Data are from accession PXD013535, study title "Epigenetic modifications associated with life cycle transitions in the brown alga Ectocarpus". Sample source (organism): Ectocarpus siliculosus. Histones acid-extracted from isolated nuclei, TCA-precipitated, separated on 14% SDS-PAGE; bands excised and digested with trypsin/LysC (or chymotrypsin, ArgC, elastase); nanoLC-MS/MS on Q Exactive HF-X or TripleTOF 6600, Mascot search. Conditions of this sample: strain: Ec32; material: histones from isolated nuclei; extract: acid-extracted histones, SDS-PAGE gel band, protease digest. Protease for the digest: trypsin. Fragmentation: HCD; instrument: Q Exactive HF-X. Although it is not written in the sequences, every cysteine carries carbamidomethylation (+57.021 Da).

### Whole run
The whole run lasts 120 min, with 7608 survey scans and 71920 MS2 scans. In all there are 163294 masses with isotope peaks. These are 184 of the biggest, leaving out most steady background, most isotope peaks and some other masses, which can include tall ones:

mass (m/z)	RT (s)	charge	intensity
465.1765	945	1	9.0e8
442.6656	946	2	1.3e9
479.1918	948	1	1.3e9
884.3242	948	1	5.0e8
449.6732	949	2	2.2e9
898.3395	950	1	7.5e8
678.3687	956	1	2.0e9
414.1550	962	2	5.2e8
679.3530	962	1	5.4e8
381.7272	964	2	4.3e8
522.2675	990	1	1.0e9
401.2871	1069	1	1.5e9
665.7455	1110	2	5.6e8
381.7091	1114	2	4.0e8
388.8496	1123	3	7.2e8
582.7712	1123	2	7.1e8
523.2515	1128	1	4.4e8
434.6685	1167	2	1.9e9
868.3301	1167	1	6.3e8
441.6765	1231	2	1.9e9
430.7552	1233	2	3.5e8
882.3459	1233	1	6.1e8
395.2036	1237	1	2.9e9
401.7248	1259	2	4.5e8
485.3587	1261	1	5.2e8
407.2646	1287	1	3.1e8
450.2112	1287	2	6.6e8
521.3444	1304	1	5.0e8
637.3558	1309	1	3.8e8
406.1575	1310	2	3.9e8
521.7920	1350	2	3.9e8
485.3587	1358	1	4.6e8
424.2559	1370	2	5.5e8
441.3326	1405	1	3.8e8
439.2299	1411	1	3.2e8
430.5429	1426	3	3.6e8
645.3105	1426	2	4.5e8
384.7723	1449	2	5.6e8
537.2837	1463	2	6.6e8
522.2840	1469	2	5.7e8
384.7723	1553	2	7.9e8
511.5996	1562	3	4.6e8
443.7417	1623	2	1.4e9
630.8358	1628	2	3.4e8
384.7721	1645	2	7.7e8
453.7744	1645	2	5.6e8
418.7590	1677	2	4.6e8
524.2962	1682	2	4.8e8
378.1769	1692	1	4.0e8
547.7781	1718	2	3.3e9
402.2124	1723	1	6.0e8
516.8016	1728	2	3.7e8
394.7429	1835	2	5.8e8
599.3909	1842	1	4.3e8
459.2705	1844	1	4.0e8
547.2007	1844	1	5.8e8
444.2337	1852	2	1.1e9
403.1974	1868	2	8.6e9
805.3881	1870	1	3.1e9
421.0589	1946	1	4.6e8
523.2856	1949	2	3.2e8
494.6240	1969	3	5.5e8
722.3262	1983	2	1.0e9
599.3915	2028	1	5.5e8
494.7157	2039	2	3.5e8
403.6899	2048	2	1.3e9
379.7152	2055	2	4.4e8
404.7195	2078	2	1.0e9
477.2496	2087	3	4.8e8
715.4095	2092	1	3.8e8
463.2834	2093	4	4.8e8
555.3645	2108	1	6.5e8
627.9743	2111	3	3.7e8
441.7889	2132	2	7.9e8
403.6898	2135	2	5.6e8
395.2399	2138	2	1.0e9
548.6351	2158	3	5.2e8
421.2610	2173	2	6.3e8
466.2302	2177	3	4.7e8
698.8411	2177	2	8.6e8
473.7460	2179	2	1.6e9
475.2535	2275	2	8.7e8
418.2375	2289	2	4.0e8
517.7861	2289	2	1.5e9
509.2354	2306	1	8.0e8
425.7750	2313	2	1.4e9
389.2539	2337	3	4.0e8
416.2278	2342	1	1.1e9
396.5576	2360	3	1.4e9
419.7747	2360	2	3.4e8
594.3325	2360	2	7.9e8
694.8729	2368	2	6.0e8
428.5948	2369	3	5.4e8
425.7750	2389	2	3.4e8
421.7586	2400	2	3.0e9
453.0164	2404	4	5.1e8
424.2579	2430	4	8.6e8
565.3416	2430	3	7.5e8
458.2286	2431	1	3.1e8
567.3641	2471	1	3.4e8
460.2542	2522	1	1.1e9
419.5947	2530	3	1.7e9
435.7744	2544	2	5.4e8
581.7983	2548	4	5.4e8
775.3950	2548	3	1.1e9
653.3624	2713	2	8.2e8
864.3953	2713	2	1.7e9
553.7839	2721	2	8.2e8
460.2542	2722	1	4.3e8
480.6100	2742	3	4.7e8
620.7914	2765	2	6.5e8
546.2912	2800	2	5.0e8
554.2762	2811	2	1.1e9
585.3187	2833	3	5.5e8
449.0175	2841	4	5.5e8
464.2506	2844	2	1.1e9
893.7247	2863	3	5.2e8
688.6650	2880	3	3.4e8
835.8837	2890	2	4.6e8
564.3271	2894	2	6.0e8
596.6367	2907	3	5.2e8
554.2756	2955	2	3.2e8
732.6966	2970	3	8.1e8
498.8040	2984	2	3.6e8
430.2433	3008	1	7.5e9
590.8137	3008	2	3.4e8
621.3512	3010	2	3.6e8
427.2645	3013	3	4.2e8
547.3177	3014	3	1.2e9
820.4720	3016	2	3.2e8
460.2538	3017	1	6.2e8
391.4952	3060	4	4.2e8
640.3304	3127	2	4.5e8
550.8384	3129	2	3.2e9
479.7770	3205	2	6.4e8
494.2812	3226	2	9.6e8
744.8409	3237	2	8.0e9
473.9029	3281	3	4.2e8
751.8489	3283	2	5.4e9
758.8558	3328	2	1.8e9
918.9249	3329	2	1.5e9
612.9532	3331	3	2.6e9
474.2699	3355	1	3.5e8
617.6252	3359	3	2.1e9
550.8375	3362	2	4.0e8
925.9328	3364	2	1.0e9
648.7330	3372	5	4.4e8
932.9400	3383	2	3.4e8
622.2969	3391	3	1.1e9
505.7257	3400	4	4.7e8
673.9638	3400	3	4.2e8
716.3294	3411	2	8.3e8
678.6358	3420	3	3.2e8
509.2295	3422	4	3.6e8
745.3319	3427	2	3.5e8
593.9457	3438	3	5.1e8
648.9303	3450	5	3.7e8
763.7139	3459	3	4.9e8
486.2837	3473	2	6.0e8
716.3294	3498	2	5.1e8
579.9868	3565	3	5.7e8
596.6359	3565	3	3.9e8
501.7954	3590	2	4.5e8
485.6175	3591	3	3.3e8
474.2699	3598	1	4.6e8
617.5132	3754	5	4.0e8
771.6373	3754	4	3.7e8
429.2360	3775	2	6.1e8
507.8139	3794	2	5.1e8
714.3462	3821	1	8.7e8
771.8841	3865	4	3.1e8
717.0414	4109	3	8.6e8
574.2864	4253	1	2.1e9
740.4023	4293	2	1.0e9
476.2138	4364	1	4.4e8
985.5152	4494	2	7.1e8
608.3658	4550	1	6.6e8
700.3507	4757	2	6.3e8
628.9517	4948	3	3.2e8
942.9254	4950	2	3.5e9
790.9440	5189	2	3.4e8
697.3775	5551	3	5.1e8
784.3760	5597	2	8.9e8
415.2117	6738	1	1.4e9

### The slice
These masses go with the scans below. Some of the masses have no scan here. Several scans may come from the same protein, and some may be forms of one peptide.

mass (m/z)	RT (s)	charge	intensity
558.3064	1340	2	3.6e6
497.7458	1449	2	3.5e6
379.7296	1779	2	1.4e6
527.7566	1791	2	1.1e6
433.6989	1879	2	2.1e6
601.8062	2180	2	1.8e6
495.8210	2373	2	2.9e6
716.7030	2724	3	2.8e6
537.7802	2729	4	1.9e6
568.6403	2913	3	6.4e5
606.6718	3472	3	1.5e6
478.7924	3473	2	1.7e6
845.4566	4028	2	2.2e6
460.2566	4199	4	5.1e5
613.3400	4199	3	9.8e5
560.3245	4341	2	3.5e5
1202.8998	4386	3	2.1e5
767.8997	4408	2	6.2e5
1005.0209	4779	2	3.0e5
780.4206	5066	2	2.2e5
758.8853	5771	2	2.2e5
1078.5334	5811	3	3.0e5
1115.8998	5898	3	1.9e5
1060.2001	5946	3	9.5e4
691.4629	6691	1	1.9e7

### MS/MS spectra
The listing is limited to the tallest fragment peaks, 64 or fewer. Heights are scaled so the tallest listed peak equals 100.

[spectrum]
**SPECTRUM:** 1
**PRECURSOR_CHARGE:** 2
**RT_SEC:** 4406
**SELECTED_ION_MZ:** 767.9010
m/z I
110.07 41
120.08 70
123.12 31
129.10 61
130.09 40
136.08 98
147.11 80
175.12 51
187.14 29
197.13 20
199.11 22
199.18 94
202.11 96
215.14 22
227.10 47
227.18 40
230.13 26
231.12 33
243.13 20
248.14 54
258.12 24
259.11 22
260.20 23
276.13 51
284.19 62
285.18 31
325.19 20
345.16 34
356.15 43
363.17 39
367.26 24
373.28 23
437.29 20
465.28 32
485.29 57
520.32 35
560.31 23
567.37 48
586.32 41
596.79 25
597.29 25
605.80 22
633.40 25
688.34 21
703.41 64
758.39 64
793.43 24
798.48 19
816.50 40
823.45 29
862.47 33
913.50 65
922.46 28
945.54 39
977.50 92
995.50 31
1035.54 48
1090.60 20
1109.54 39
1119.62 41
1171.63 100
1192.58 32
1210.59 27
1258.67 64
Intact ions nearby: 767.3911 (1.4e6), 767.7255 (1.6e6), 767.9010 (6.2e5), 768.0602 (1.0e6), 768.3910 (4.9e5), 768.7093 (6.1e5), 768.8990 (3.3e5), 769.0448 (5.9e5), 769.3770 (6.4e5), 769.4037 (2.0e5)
Hits:
- QFSPEEISSQILR via the M+1 peak - very high
Annotated peaks: 1171.63 y10; 120.08 imm. F; 703.41 y6; 758.39 parent-H2O++; 1258.67 y11; 248.14 a2; 175.12 y1; 276.13 b2; 356.15 int. PEE; 586.32 y10++; 816.50 y7; 363.17 b3; 945.54 y8; 345.16 b3-H2O; 258.12 b2-H2O; 259.11 b2-NH3; 798.48 y7-H2O

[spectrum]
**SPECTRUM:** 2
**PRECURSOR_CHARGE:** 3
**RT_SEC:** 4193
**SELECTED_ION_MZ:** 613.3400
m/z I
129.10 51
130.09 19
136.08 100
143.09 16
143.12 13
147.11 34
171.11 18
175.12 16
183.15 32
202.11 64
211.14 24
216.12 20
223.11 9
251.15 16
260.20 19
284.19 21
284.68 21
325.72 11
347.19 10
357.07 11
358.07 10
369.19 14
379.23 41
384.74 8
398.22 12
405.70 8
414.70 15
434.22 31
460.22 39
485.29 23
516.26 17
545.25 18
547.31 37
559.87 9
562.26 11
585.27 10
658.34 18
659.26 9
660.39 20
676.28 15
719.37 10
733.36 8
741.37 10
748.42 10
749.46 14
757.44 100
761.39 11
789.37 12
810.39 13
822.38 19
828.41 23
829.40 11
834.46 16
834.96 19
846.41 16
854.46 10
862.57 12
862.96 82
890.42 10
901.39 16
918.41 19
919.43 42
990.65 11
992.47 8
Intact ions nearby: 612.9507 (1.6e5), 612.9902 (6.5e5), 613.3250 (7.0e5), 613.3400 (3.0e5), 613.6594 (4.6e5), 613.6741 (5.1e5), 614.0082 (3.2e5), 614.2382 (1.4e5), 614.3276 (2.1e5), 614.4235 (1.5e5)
Hits:
- LGGDDFDKKIVNYILK - very high
Annotated peaks: 136.08 imm. Y; 862.96 y15++; 129.10 y1-H2O; 147.11 y1; 834.96 y14++ 13C; 130.09 y1-NH3; 260.20 y2; 171.11 b2; 834.46 y14++; 749.46 y6; 143.12 a2; 854.46 y15-NH3++; 748.42 y12++; 559.87 y9++; 733.36 b13++
Looks chimeric with: IHFM[Oxidation]LTSYAPIISAEK, 3+, precursor 612.99. Ions: 251.15 b2; 347.19 y3; 398.22 b3; 434.22 y4; 545.25 b4; 547.31 y5; 658.34 b5; 757.44 y7; 846.41 b7

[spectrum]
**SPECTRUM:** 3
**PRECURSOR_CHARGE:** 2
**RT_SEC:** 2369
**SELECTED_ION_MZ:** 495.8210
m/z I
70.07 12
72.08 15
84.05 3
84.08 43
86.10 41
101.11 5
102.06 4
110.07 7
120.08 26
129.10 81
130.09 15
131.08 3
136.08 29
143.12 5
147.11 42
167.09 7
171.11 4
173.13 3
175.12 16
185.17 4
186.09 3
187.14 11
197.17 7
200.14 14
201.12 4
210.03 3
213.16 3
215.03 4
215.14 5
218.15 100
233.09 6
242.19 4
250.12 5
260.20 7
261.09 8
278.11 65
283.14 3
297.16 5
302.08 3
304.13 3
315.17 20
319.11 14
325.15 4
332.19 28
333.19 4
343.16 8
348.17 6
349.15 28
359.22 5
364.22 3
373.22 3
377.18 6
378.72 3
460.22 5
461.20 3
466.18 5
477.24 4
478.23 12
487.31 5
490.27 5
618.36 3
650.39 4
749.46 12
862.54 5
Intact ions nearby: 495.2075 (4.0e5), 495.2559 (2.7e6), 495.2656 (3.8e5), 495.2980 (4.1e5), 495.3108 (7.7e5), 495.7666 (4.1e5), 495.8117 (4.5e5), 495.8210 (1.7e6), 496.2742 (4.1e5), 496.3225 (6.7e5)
Relative to scan 2, the neutral mass is about 847.37 Da lighter. The peaks in common include scan 2's y1, y2 and y6.
Hits:
- KIVNYILK - very high
Annotated peaks: 129.10 y1-H2O; 84.08 imm. K-NH3; 147.11 y1; 86.10 imm. L/I; 136.08 imm. Y; 72.08 imm. V; 130.09 y1-NH3; 749.46 y6; 260.20 y2; 377.18 int. VNY; 862.54 y7; 101.11 a1; 487.31 parent-NH3++; 490.27 int. IVNY; 242.19 b2; 650.39 y5; 618.36 b5

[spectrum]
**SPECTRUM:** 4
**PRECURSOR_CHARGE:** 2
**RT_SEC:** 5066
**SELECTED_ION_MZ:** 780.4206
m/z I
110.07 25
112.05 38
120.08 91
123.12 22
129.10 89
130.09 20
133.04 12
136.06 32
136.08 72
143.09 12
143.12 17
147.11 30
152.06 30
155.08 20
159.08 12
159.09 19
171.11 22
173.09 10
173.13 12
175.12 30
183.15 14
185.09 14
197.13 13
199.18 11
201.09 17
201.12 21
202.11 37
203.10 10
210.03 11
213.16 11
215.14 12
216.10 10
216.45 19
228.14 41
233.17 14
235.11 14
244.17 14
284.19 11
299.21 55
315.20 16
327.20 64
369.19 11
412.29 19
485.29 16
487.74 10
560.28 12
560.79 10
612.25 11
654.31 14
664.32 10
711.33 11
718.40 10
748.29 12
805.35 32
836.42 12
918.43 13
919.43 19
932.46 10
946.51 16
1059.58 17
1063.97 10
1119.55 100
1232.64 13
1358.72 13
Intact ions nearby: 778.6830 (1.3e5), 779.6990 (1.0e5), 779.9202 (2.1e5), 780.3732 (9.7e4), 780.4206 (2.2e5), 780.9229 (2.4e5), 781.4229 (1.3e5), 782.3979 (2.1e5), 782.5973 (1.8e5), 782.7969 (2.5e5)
Hits:
- GLGVIPGMVASFDPAK via the M+1 peak - high
Annotated peaks: 1119.55 y11; 120.08 imm. F; 129.10 y1-H2O; 327.20 b4; 299.21 a4; 228.14 b3; 147.11 y1; 171.11 b2; 201.12 y2-NH3; 130.09 y1-NH3; 143.12 a2; 315.20 y3; 1232.64 y12; 560.28 y11++; 664.32 y6

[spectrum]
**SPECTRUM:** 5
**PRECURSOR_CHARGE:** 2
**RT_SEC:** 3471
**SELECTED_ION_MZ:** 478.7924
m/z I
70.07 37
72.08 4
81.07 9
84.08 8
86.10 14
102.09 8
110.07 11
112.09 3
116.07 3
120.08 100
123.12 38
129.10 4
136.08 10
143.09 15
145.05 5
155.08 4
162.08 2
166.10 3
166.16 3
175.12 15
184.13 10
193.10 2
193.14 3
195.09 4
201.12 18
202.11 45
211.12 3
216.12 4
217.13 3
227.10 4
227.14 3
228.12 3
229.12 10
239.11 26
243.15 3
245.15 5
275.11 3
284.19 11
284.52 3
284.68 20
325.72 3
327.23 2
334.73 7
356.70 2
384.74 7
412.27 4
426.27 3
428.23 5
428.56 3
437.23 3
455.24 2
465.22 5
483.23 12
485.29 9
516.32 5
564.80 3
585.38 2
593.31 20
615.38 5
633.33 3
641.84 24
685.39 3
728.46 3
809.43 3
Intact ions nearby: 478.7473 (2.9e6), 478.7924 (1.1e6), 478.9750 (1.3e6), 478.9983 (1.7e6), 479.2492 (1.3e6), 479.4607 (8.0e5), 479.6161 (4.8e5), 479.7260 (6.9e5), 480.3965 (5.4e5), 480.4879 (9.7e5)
Hits:
- DLLVGQIAK - moderate
- VELRRQR - very low
Different peptides fit this precursor.
Annotated peaks (best match): 201.12 a2; 86.10 imm. L/I; 229.12 b2; 84.08 imm. K-NH3; 615.38 y6; 516.32 y5; 72.08 imm. V; 129.10 y1-H2O; 728.46 y7

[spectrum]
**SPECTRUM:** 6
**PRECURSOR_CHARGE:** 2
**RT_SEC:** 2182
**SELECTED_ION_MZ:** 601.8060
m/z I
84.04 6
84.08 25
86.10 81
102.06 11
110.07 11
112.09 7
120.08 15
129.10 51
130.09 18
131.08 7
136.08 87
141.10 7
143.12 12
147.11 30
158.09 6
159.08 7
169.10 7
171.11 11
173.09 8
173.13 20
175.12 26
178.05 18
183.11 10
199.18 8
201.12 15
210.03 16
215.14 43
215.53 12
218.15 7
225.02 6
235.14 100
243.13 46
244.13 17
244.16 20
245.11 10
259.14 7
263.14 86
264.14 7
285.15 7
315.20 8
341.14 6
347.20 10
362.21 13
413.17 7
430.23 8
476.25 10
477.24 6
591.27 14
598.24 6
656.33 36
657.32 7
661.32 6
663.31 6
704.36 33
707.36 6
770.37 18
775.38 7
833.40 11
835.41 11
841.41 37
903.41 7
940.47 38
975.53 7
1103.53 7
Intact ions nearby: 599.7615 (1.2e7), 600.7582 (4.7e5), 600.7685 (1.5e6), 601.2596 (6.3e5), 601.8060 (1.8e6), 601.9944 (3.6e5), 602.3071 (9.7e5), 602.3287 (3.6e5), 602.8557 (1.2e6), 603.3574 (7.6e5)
Hits:
- VYVANPEDAPK - very high
Annotated peaks: 235.14 a2; 136.08 imm. Y; 263.14 b2; 129.10 y1-H2O; 940.47 y9; 841.41 y8; 656.33 y6; 147.11 y1; 84.08 imm. K-NH3; 244.16 y2; 770.37 y7; 130.09 y1-NH3; 362.21 b3; 143.12 int. VA-CO; 171.11 int. VA; 102.06 imm. E; 315.20 y3; 430.23 y4; 1103.53 y10; 169.10 int. AP; 413.17 int. PEDA; 141.10 int. AP-CO; 84.04 imm. E-H2O; 341.14 int. NPE

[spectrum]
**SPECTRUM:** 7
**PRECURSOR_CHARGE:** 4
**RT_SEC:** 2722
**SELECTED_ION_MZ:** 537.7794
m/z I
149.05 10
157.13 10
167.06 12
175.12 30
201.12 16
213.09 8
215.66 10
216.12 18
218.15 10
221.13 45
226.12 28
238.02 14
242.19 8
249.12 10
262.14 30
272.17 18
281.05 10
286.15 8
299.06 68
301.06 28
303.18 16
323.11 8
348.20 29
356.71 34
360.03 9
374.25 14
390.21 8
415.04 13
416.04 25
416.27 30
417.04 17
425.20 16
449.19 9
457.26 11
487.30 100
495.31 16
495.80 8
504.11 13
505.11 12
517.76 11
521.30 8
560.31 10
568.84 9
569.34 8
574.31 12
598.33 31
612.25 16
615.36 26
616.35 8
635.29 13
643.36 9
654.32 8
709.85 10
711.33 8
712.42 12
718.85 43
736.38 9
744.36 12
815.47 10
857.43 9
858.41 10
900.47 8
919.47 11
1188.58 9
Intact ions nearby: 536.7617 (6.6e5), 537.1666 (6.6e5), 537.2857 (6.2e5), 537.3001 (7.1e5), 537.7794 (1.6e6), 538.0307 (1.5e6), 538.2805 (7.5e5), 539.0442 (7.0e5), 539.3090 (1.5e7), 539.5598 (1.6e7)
Hits:
- TFKDKEGIDLSSDPQALQR - very high
Annotated peaks: 487.30 y4; 221.13 a2; 718.85 b13++; 356.71 y6++; 598.33 y5-NH3; 416.27 y3; 175.12 y1; 348.20 y6-NH3++; 226.12 int. PQ; 615.36 y5; 201.12 int. LS; 303.18 y2; 712.42 y6; 574.31 b10++; 919.47 b8; 517.76 b9++; 858.41 b16-NH3++; 249.12 b2; 709.85 b13-H2O++; 286.15 y2-NH3; 213.09 int. DP

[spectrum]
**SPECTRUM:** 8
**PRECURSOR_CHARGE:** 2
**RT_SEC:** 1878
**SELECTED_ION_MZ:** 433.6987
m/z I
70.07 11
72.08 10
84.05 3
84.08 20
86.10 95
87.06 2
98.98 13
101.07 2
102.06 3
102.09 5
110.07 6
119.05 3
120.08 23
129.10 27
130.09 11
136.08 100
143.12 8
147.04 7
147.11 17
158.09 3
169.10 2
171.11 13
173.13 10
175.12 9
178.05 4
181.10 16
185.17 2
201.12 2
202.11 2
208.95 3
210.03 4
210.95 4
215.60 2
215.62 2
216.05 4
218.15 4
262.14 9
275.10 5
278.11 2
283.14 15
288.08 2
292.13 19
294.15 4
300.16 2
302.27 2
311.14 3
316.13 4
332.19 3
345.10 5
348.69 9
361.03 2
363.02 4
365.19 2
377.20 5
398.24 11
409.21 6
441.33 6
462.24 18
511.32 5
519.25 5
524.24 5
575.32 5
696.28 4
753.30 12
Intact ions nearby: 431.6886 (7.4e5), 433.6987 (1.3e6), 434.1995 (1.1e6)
Hits:
- LGGDDFDK - very high
Annotated peaks: 86.10 imm. L/I; 129.10 y1-H2O; 120.08 imm. F; 84.08 imm. K-NH3; 147.11 y1; 171.11 b2; 753.30 y7; 130.09 y1-NH3; 262.14 y2; 143.12 a2; 409.21 y3; 345.10 int. GGDD; 524.24 y4; 696.28 y6; 288.08 int. GDD

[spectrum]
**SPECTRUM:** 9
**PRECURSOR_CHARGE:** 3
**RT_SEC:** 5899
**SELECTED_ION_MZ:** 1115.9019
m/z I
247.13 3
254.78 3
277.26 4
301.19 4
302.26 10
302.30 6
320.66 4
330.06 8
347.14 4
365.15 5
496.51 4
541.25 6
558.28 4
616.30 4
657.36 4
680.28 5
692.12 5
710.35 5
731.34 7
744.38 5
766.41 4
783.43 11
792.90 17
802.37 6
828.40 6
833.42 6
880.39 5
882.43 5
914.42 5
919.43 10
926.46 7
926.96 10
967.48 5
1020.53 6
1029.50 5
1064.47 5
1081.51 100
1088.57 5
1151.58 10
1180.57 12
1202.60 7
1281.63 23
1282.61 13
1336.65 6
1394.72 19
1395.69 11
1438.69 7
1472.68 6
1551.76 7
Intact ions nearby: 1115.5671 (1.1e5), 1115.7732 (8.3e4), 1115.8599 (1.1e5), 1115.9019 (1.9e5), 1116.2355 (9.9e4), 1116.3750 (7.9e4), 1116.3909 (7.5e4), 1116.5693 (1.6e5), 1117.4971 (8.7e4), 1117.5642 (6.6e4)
Hits:
- KLSNDVSLYMGQTITEAVITVPAYFNDAQR via the M+1 peak - high
Annotated peaks: 1081.51 y9; 1281.63 y11; 1394.72 y12; 1180.57 y10; 1151.58 b10; 926.96 b17++ 13C; 926.46 b17++; 1336.65 b12; 1020.53 b9; 541.25 y9++; 710.35 b13-H2O++; 882.43 b16-NH3++; 967.48 b18-NH3++; 1088.57 y20-H2O++; 744.38 b7; 1064.47 y9-NH3; 657.36 b6; 558.28 b5; 320.66 b6-NH3++

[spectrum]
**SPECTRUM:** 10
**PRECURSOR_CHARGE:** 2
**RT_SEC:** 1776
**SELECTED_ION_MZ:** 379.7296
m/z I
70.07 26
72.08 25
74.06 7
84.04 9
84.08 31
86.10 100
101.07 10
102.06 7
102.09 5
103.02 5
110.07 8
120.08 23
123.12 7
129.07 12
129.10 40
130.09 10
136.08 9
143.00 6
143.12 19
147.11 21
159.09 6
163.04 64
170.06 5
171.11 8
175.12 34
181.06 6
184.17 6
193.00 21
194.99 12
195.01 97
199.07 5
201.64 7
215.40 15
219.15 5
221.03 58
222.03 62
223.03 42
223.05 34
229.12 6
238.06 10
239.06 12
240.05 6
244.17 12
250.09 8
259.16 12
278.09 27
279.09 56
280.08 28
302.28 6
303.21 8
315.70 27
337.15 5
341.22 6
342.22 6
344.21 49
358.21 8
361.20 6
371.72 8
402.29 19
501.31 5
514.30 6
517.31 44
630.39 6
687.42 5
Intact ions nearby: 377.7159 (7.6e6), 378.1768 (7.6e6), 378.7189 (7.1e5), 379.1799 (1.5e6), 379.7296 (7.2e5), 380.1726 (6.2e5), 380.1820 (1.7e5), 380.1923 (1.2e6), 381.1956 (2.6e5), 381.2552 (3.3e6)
Hits:
- AGLDVKR - very high
Annotated peaks: 86.10 imm. L/I; 344.21 y6++; 517.31 y4; 175.12 y1; 84.08 imm. K-NH3; 315.70 y5++; 72.08 imm. V; 402.29 y3; 259.16 y4++; 129.07 b2; 101.07 a2; 303.21 y2; 630.39 y5; 687.42 y6

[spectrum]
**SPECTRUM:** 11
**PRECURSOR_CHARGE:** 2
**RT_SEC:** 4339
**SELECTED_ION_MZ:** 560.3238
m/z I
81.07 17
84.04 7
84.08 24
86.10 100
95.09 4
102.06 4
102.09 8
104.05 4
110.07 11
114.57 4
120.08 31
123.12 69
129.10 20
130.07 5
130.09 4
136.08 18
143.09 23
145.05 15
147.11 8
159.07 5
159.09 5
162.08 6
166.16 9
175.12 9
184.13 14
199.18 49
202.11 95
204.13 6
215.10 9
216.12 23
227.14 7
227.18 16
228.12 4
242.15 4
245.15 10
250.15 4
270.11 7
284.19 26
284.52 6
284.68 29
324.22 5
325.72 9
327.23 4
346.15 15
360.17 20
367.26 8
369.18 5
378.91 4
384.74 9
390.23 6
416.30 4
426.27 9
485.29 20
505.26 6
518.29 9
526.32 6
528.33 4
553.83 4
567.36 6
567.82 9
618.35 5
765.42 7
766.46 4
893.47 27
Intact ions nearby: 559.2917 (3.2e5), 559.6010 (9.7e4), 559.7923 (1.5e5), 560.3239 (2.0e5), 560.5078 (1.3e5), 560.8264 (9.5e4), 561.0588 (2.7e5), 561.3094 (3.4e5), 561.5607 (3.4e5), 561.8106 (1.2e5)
Hits:
- LLGAFLDSVGK - very high
Annotated peaks: 86.10 imm. L/I; 199.18 a2; 120.08 imm. F; 893.47 y9; 84.08 imm. K-NH3; 129.10 y1-H2O; 227.18 b2; 147.11 y1; 765.42 y7; 390.23 y4; 505.26 y5; 204.13 y2; 618.35 y6; 242.15 int. LGA; 130.09 y1-NH3

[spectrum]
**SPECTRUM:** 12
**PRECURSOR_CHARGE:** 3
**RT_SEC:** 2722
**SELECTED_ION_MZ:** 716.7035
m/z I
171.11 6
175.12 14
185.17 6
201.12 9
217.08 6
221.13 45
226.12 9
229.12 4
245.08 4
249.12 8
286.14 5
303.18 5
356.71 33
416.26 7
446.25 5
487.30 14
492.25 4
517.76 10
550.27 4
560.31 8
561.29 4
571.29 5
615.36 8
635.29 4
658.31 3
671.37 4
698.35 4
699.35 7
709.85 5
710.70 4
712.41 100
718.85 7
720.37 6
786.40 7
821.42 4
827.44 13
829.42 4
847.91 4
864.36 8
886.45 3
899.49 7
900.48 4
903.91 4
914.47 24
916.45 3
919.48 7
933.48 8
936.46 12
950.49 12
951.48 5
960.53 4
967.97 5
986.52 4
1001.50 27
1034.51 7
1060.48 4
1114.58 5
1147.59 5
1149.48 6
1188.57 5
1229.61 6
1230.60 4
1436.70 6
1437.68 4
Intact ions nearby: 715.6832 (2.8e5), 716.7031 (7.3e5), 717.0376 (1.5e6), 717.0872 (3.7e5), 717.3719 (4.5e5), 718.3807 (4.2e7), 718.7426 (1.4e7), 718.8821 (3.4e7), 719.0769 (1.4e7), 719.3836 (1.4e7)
Same neutral mass as scan 7, at another charge and at about the same time. Recurring here: that scan's b13++, y1, y2, y3, y4, y5, y6 and y6++.
Hits:
- TFKDKEGIDLSSDPQALQR - very high
Annotated peaks: 712.41 y6; 221.13 a2; 356.71 y6++; 1001.50 y9; 914.47 y8; 487.30 y4; 175.12 y1; 827.44 y7; 950.49 y17++; 517.76 b9++; 201.12 int. LS; 226.12 int. PQ; 249.12 b2; 615.36 y5; 1034.51 b9; 416.26 y3; 718.85 b13++; 919.48 b8; 1436.70 b13; 1229.61 y11; 171.11 int. GI; 1114.58 y10; 303.18 y2; 286.14 int. GID; 709.85 b13-H2O++; 492.25 b4; 229.12 int. ID; 710.70 parent-H2O+++; 886.45 y16++

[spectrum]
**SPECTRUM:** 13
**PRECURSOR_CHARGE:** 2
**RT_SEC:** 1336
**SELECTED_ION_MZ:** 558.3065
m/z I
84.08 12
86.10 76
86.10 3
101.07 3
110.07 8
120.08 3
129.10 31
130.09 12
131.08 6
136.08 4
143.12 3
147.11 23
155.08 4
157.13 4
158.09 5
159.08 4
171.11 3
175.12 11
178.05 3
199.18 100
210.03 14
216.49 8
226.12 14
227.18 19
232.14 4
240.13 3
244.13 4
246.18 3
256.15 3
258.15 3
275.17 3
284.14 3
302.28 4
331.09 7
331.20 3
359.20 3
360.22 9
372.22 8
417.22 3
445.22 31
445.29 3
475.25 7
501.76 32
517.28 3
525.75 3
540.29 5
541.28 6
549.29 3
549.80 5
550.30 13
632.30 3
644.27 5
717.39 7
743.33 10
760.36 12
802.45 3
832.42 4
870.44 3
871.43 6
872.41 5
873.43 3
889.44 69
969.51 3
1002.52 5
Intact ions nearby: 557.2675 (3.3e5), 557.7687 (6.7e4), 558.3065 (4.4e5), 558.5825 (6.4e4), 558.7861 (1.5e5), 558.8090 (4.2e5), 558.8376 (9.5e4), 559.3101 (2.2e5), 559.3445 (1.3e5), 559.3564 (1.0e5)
Hits:
- LIGDNKDNVK - low
- LLGDNKDNVK - low
Leucine and isoleucine cannot be told apart here.
Annotated peaks (best match): 199.18 a2; 86.10 imm. L/I; 889.44 y8; 501.76 y9++; 129.10 y1-H2O; 445.22 y8++; 147.11 y1; 227.18 b2; 130.09 y1-NH3; 84.08 imm. K-NH3; 360.22 y3; 475.25 y4; 717.39 y6; 871.43 y8-H2O; 872.41 y8-NH3; 549.80 parent-NH3++; 1002.52 y9; 832.42 y7; 244.13 int. KD; 171.11 int. IG; 359.20 y6++; 870.44 b8; 143.12 int. IG-CO; 969.51 b9; 246.18 y2

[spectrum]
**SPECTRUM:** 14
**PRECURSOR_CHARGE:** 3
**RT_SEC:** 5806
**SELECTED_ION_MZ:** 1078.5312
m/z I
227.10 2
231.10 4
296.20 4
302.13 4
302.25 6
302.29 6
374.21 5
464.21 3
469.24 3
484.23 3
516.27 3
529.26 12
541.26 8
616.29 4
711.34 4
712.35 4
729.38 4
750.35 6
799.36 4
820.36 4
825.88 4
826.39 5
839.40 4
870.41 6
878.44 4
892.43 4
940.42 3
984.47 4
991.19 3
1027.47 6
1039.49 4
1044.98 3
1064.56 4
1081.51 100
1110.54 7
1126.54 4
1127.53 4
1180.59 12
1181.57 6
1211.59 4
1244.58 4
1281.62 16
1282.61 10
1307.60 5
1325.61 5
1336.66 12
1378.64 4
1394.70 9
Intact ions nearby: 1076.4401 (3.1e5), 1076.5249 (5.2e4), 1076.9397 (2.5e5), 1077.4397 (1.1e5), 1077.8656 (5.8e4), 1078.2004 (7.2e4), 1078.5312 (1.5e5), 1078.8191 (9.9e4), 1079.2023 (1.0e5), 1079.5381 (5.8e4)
Hits:
- LSNDVSLYM[Oxidation]GQTITEAVITVPAYFNDAQR via the M+1 peak - high
Annotated peaks: 1081.51 y9; 1281.62 y11; 529.26 b5; 1180.59 y10; 1394.70 y12; 541.26 y9++; 750.35 y6; 1325.61 b12; 1307.60 b12-H2O; 374.21 y3; 729.38 b7; 1039.49 b9; 302.13 int. DVS; 231.10 int. TE; 616.29 b6; 892.43 b8; 712.35 b7-NH3; 984.47 y8

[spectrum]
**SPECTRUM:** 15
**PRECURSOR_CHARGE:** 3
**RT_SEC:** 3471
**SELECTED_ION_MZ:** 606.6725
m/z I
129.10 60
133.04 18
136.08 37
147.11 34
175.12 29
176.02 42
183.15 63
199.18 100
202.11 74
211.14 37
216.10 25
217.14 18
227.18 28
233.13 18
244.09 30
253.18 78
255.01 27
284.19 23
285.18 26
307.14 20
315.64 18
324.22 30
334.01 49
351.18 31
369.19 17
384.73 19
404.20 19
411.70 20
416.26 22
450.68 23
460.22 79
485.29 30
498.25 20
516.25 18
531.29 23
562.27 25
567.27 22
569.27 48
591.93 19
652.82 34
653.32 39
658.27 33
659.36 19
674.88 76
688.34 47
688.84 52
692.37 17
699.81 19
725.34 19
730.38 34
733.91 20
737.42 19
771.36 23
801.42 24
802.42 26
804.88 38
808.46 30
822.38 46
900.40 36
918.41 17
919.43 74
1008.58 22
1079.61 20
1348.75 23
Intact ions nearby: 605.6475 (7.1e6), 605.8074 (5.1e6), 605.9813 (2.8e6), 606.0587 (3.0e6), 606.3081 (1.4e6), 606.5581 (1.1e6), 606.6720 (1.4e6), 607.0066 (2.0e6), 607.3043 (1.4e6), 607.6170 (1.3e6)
Hits:
- IINEPTAASLAYGLEKK - high
Annotated peaks: 199.18 a2; 674.88 y13++; 129.10 y1-H2O; 136.08 imm. Y; 147.11 y1; 808.46 y7; 227.18 b2; 1348.75 y13; 1008.58 y9; 1079.61 y10; 737.42 y6
Looks chimeric with: VKADRDEASPYAAMLAAQDVAAR, 4+, precursor 605.56. Ions: 175.12 y1; 416.26 y4; 531.29 y5; 730.38 y7; 801.42 y8

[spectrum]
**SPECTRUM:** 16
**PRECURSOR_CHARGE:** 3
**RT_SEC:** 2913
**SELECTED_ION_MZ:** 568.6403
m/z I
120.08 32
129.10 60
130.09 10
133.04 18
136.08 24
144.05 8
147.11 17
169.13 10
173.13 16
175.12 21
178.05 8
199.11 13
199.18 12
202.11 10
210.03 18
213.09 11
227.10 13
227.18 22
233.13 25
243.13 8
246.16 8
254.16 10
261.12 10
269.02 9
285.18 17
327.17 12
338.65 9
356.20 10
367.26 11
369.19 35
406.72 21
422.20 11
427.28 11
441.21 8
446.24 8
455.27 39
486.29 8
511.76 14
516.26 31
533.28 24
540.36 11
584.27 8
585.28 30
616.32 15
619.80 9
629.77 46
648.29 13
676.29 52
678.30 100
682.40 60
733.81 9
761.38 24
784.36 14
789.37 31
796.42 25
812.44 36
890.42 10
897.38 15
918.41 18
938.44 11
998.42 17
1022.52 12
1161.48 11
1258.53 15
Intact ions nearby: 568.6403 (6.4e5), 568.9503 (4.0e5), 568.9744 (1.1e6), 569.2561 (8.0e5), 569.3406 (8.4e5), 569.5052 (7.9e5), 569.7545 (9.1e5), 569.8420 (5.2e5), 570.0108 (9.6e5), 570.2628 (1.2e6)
Hits:
- RQAVINPENTFSSIK - high
Annotated peaks: 682.40 b6; 129.10 y1-H2O; 455.27 b4; 120.08 imm. F; 796.42 y7; 147.11 y1; 616.32 y11-H2O++; 511.76 y9++; 427.28 a4; 356.20 b3; 130.09 y1-NH3; 446.24 b8-NH3++

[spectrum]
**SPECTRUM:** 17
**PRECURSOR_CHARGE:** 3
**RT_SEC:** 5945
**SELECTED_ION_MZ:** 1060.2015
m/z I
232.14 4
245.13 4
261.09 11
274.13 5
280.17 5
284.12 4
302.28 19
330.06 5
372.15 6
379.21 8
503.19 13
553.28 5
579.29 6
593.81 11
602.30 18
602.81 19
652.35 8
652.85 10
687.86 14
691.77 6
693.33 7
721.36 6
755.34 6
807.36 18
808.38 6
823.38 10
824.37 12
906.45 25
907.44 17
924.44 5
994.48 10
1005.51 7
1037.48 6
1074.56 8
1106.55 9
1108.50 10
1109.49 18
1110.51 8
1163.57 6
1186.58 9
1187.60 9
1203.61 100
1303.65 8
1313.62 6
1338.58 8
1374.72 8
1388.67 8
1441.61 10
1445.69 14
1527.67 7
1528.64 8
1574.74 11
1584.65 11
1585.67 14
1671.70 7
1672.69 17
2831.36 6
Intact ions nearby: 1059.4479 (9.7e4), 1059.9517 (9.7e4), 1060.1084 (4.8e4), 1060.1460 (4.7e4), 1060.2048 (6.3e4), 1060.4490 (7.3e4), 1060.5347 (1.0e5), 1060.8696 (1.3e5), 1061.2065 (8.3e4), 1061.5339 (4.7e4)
Hits:
- IFGVDLGTTNSVVAVMEGGQPTVVNNAEGFR - high
Annotated peaks: 1203.61 y11; 906.45 y8; 602.81 y11++ 13C; 602.30 y11++; 807.36 y7; 1445.69 y14; 261.09 int. ME; 1574.74 y15; 593.81 y11-NH3++; 1186.58 y11-NH3; 1106.55 y10; 1187.60 b12-NH3; 379.21 y3; 1388.67 y13; 1374.72 b14; 693.33 y6; 1005.51 y9; 579.29 y5

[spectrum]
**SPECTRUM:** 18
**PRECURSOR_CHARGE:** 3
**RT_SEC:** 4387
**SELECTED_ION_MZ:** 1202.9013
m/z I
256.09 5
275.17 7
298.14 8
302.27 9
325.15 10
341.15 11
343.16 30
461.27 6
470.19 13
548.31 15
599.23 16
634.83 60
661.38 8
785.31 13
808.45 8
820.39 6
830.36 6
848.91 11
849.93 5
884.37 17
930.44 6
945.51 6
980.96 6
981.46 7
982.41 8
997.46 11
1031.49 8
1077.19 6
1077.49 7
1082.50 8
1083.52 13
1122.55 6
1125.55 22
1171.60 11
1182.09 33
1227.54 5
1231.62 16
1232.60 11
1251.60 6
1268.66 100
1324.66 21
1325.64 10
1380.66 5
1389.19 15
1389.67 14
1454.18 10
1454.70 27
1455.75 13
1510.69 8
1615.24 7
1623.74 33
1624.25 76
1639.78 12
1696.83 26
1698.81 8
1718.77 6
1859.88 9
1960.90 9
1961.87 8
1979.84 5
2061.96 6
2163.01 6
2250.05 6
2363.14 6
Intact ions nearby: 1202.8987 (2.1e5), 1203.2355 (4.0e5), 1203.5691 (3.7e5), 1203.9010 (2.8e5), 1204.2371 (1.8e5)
Hits:
- ATSTPENEEWVLSTTTYGGGAGEPPEHFISSVQK - very high
Annotated peaks: 1268.66 y11; 1624.25 y30++ 13C; 634.83 y11++; 1182.09 y23++; 1623.74 y30++; 343.16 b4-H2O; 1454.70 y13; 1696.83 y17; 1125.55 y22++; 1324.66 y25++; 599.23 int. PENEE; 1231.62 y24++; 1389.19 y26++; 548.31 y5; 470.19 int. PENE; 1639.78 y16; 341.15 int. PEN; 848.91 y17++; 1171.60 y10; 1859.88 y18; 1960.90 y19; 808.45 y7; 1510.69 y28++; 661.38 y6; 1031.49 y20++; 981.46 y19++ 13C; 1615.24 y30-NH3++; 275.17 y2; 2250.05 y22; 2061.96 y20; 2163.01 y21; 461.27 y4; 830.36 b8; 945.51 y8; 930.44 y18++; 2363.14 y23; 820.39 y16++; 980.96 y19++; 1380.66 y12-NH3; 1227.54 b11-NH3

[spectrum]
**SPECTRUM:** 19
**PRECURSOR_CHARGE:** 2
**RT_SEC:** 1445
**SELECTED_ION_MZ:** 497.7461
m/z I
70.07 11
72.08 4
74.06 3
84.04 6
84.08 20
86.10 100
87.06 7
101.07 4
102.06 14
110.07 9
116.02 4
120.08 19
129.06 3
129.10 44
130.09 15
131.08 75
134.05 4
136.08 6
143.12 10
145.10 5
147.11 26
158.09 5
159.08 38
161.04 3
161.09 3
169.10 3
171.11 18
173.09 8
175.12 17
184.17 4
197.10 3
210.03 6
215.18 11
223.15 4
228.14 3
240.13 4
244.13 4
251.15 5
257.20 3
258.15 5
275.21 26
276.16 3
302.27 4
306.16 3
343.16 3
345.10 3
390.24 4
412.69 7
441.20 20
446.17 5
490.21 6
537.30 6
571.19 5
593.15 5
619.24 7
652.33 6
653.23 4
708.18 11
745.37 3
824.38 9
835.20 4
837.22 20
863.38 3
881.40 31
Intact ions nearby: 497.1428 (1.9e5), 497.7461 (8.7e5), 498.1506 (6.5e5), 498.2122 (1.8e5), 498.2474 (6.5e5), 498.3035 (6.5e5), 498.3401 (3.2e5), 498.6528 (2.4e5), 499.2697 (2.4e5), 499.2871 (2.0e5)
Compared with scan 8, this peptide measures about 128.09 Da heavier. Shared peaks include scan 8's b2 and y1. Shifted by that mass: that scan's y2 to 390.24 (y3 here), y3 to 537.30 (y4 here), y4 to 652.33 (y5 here), y6 to 824.38 (y7 here), y7 to 881.40 (y8 here).
Hits:
- LGGDDFDKK - very high
Annotated peaks: 86.10 imm. L/I; 129.10 y1-H2O; 881.40 y8; 147.11 y1; 275.21 y2; 84.08 imm. K-NH3; 441.20 y8++; 120.08 imm. F; 171.11 b2; 130.09 y1-NH3; 143.12 a2; 824.38 y7; 412.69 y7++; 652.33 y5; 537.30 y4; 390.24 y3; 244.13 int. DK; 863.38 y8-H2O; 228.14 b3; 345.10 int. GGDD; 343.16 b4; 257.20 y2-H2O

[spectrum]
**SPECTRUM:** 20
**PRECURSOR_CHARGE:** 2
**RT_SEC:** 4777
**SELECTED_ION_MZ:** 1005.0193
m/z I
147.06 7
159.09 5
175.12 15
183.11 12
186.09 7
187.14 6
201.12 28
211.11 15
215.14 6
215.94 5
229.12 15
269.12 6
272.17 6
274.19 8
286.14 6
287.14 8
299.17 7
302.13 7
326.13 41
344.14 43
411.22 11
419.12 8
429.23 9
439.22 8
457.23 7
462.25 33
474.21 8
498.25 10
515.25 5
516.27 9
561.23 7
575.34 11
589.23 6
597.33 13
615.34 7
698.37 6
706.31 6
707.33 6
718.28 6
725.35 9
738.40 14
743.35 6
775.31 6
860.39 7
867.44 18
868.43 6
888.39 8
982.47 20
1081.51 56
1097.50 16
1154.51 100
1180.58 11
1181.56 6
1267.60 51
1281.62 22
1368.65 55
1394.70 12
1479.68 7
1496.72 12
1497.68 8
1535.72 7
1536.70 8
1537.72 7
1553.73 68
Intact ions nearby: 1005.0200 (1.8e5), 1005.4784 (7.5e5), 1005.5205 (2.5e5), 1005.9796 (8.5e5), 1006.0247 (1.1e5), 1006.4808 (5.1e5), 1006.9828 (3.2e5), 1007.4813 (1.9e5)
Hits:
- TITEAVITVPAYFNDAQR - high
Annotated peaks: 1081.51 y9; 1281.62 y11; 175.12 y1; 597.33 b6-H2O; 1394.70 y12; 1180.58 y10; 498.25 b5-H2O; 516.27 b5; 615.34 b6; 187.14 a2; 215.14 b2

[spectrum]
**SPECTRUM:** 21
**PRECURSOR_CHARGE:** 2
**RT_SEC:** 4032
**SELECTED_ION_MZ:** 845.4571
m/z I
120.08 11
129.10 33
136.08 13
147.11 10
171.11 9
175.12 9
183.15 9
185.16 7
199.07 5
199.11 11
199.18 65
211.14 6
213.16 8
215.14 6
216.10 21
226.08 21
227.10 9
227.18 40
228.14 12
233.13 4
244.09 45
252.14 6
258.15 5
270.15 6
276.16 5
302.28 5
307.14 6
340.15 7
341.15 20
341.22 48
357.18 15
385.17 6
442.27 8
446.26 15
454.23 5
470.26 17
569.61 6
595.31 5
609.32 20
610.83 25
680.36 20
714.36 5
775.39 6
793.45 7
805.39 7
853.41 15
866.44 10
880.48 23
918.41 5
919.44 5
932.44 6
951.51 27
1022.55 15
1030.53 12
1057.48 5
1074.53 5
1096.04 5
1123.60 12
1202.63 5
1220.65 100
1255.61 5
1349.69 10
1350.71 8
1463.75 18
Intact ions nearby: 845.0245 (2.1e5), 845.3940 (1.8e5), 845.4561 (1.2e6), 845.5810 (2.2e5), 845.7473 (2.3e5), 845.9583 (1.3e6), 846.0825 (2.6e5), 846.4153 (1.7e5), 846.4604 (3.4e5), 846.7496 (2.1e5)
Against scan 15, this peptide measures about 128.10 Da lighter. Recurring here: that scan's b2 and y1. Shifted by that mass: that scan's y6 to 609.32 (y5 here), y7 to 680.36 (y6 here), y9 to 880.48 (y8 here), y10 to 951.51 (y9 here), y13 to 1220.65 (y12 here).
Hits:
- IINEPTAASLAYGLEK - very high
Annotated peaks: 1220.65 y12; 199.18 a2; 341.22 b3; 244.09 int. NE; 227.18 b2; 129.10 y1-H2O; 951.51 y9; 610.83 y12++; 880.48 y8; 226.08 int. NE-H2O; 216.10 int. NE-CO; 341.15 int. NEP; 680.36 y6; 609.32 y5; 1463.75 y14; 470.26 b4; 357.18 int. INE; 446.26 y4; 1022.55 y10; 136.08 imm. Y; 1123.60 y11; 228.14 int. IN; 199.11 int. PT; 147.11 y1; 1349.69 y13; 227.10 int. EP; 171.11 int. GL; 442.27 a4; 793.45 y7; 270.15 int. PTA; 252.14 int. PTA-H2O; 276.16 y2; 258.15 y2-H2O; 454.23 int. INEP

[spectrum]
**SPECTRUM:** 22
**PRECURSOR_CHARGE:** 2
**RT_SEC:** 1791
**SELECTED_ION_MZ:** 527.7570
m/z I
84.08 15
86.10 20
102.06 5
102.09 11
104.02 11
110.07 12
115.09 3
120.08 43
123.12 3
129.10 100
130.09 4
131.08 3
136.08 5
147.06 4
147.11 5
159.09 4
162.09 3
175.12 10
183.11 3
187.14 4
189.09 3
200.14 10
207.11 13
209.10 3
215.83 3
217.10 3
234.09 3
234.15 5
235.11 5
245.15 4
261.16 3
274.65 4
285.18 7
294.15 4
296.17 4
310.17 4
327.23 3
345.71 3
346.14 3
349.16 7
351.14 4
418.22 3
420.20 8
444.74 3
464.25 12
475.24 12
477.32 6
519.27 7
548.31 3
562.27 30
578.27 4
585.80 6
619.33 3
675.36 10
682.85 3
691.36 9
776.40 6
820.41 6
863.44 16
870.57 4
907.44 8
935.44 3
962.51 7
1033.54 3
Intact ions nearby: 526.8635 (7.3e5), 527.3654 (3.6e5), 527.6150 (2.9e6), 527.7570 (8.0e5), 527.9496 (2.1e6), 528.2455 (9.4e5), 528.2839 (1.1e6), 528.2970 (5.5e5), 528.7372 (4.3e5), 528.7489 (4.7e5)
Hits:
- FSELNTESK - very high
Annotated peaks: 129.10 y1-H2O; 120.08 imm. F; 86.10 imm. L/I; 84.08 imm. K-NH3; 207.11 a2; 691.36 y6; 907.44 y8; 820.41 y7; 235.11 b2; 147.11 y1; 102.06 imm. E; 234.15 y2; 130.09 y1-NH3; 217.10 b2-H2O; 346.14 b3-H2O
Looks chimeric with: AKPNHAVSTLSGGWR, 3+, precursor 527.62. Ions: 175.12 y1; 200.14 b2; 418.22 y3; 475.24 y4; 562.27 y5; 619.33 b6; 675.36 y6; 776.40 y7; 863.44 y8; 962.51 y9; 1033.54 y10

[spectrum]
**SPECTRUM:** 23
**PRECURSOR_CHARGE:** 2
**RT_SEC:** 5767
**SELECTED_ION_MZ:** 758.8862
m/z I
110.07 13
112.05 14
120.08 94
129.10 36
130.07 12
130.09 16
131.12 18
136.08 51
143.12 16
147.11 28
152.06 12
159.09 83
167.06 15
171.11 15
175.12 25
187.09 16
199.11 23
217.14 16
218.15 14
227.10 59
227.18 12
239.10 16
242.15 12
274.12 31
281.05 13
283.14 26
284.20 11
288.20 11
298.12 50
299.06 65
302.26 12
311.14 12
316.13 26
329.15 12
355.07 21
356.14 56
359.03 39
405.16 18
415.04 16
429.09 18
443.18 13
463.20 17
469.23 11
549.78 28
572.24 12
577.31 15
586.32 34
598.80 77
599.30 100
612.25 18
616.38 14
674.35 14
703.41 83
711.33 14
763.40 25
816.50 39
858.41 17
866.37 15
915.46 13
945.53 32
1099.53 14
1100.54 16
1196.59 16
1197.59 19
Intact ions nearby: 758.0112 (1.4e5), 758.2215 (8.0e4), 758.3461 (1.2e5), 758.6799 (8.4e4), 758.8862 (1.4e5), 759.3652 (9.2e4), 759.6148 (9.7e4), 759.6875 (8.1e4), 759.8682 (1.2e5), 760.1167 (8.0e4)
Hits:
- [Gln->pyro-Glu]-QFSPEEISSQILR - very high
Annotated peaks: 120.08 imm. F; 703.41 y6; 356.14 int. PEE; 816.50 y7; 586.32 y10++; 945.53 y8; 175.12 y1; 577.31 y10-H2O++; 616.38 y5; 443.18 int. SPEE; 572.24 b5; 469.23 int. PEEI; 288.20 y2

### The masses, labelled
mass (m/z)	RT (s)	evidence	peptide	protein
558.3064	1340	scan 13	LIGDNKDNVK (I or L uncertain)	dnaK
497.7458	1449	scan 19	LGGDDFDKK	dnaK
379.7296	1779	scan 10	AGLDVKR	dnaK
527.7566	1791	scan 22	FSELNTESK	dnaK
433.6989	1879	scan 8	LGGDDFDK	dnaK
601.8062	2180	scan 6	VYVANPEDAPK	HISF
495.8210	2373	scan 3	KIVNYILK	dnaK
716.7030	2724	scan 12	TFKDKEGIDLSSDPQALQR	dnaK
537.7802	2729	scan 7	TFKDKEGIDLSSDPQALQR	dnaK
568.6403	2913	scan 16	RQAVINPENTFSSIK	dnaK
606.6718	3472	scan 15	IINEPTAASLAYGLEKK	dnaK
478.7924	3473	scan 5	DLLVGQIAK (uncertain)	dnaK, if the peptide is right
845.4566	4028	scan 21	IINEPTAASLAYGLEK	dnaK
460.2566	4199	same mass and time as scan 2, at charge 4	LGGDDFDKKIVNYILK	dnaK
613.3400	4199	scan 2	LGGDDFDKKIVNYILK	dnaK
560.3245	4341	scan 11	LLGAFLDSVGK	HISF
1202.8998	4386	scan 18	ATSTPENEEWVLSTTTYGGGAGEPPEHFISSVQK	HISF
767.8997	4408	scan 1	QFSPEEISSQILR via the M+1 peak	dnaK
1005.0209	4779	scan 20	TITEAVITVPAYFNDAQR	dnaK
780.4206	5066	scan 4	GLGVIPGMVASFDPAK via the M+1 peak	HISF
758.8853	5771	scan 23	[Gln->pyro-Glu]-QFSPEEISSQILR	dnaK
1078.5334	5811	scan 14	LSNDVSLYM[Oxidation]GQTITEAVITVPAYFNDAQR via the M+1 peak	dnaK
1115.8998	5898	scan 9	KLSNDVSLYMGQTITEAVITVPAYFNDAQR via the M+1 peak	dnaK
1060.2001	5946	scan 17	IFGVDLGTTNSVVAVMEGGQPTVVNNAEGFR	dnaK
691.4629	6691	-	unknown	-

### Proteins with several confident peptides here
- Scans 1, 2, 3, 7, 8, 9, 10, 12, 13, 14, 15, 16, 17, 19, 20, 21, 22 and 23: 16 peptides of Chaperone protein DnaK (dnaK, D1J774). These scans cover residues 8-38, 60-74, 81-89, 95-104, 113-155, 165-188 and 226-260 of its 631 residues. Scan 5 may belong here too.
- Scans 4, 6, 11 and 18: 4 peptides of Imidazole glycerol phosphate synthase hisHF (HISF, D8LML3). These scans cover residues 117-132, 170-203, 223-233 and 437-447 of its 584 residues.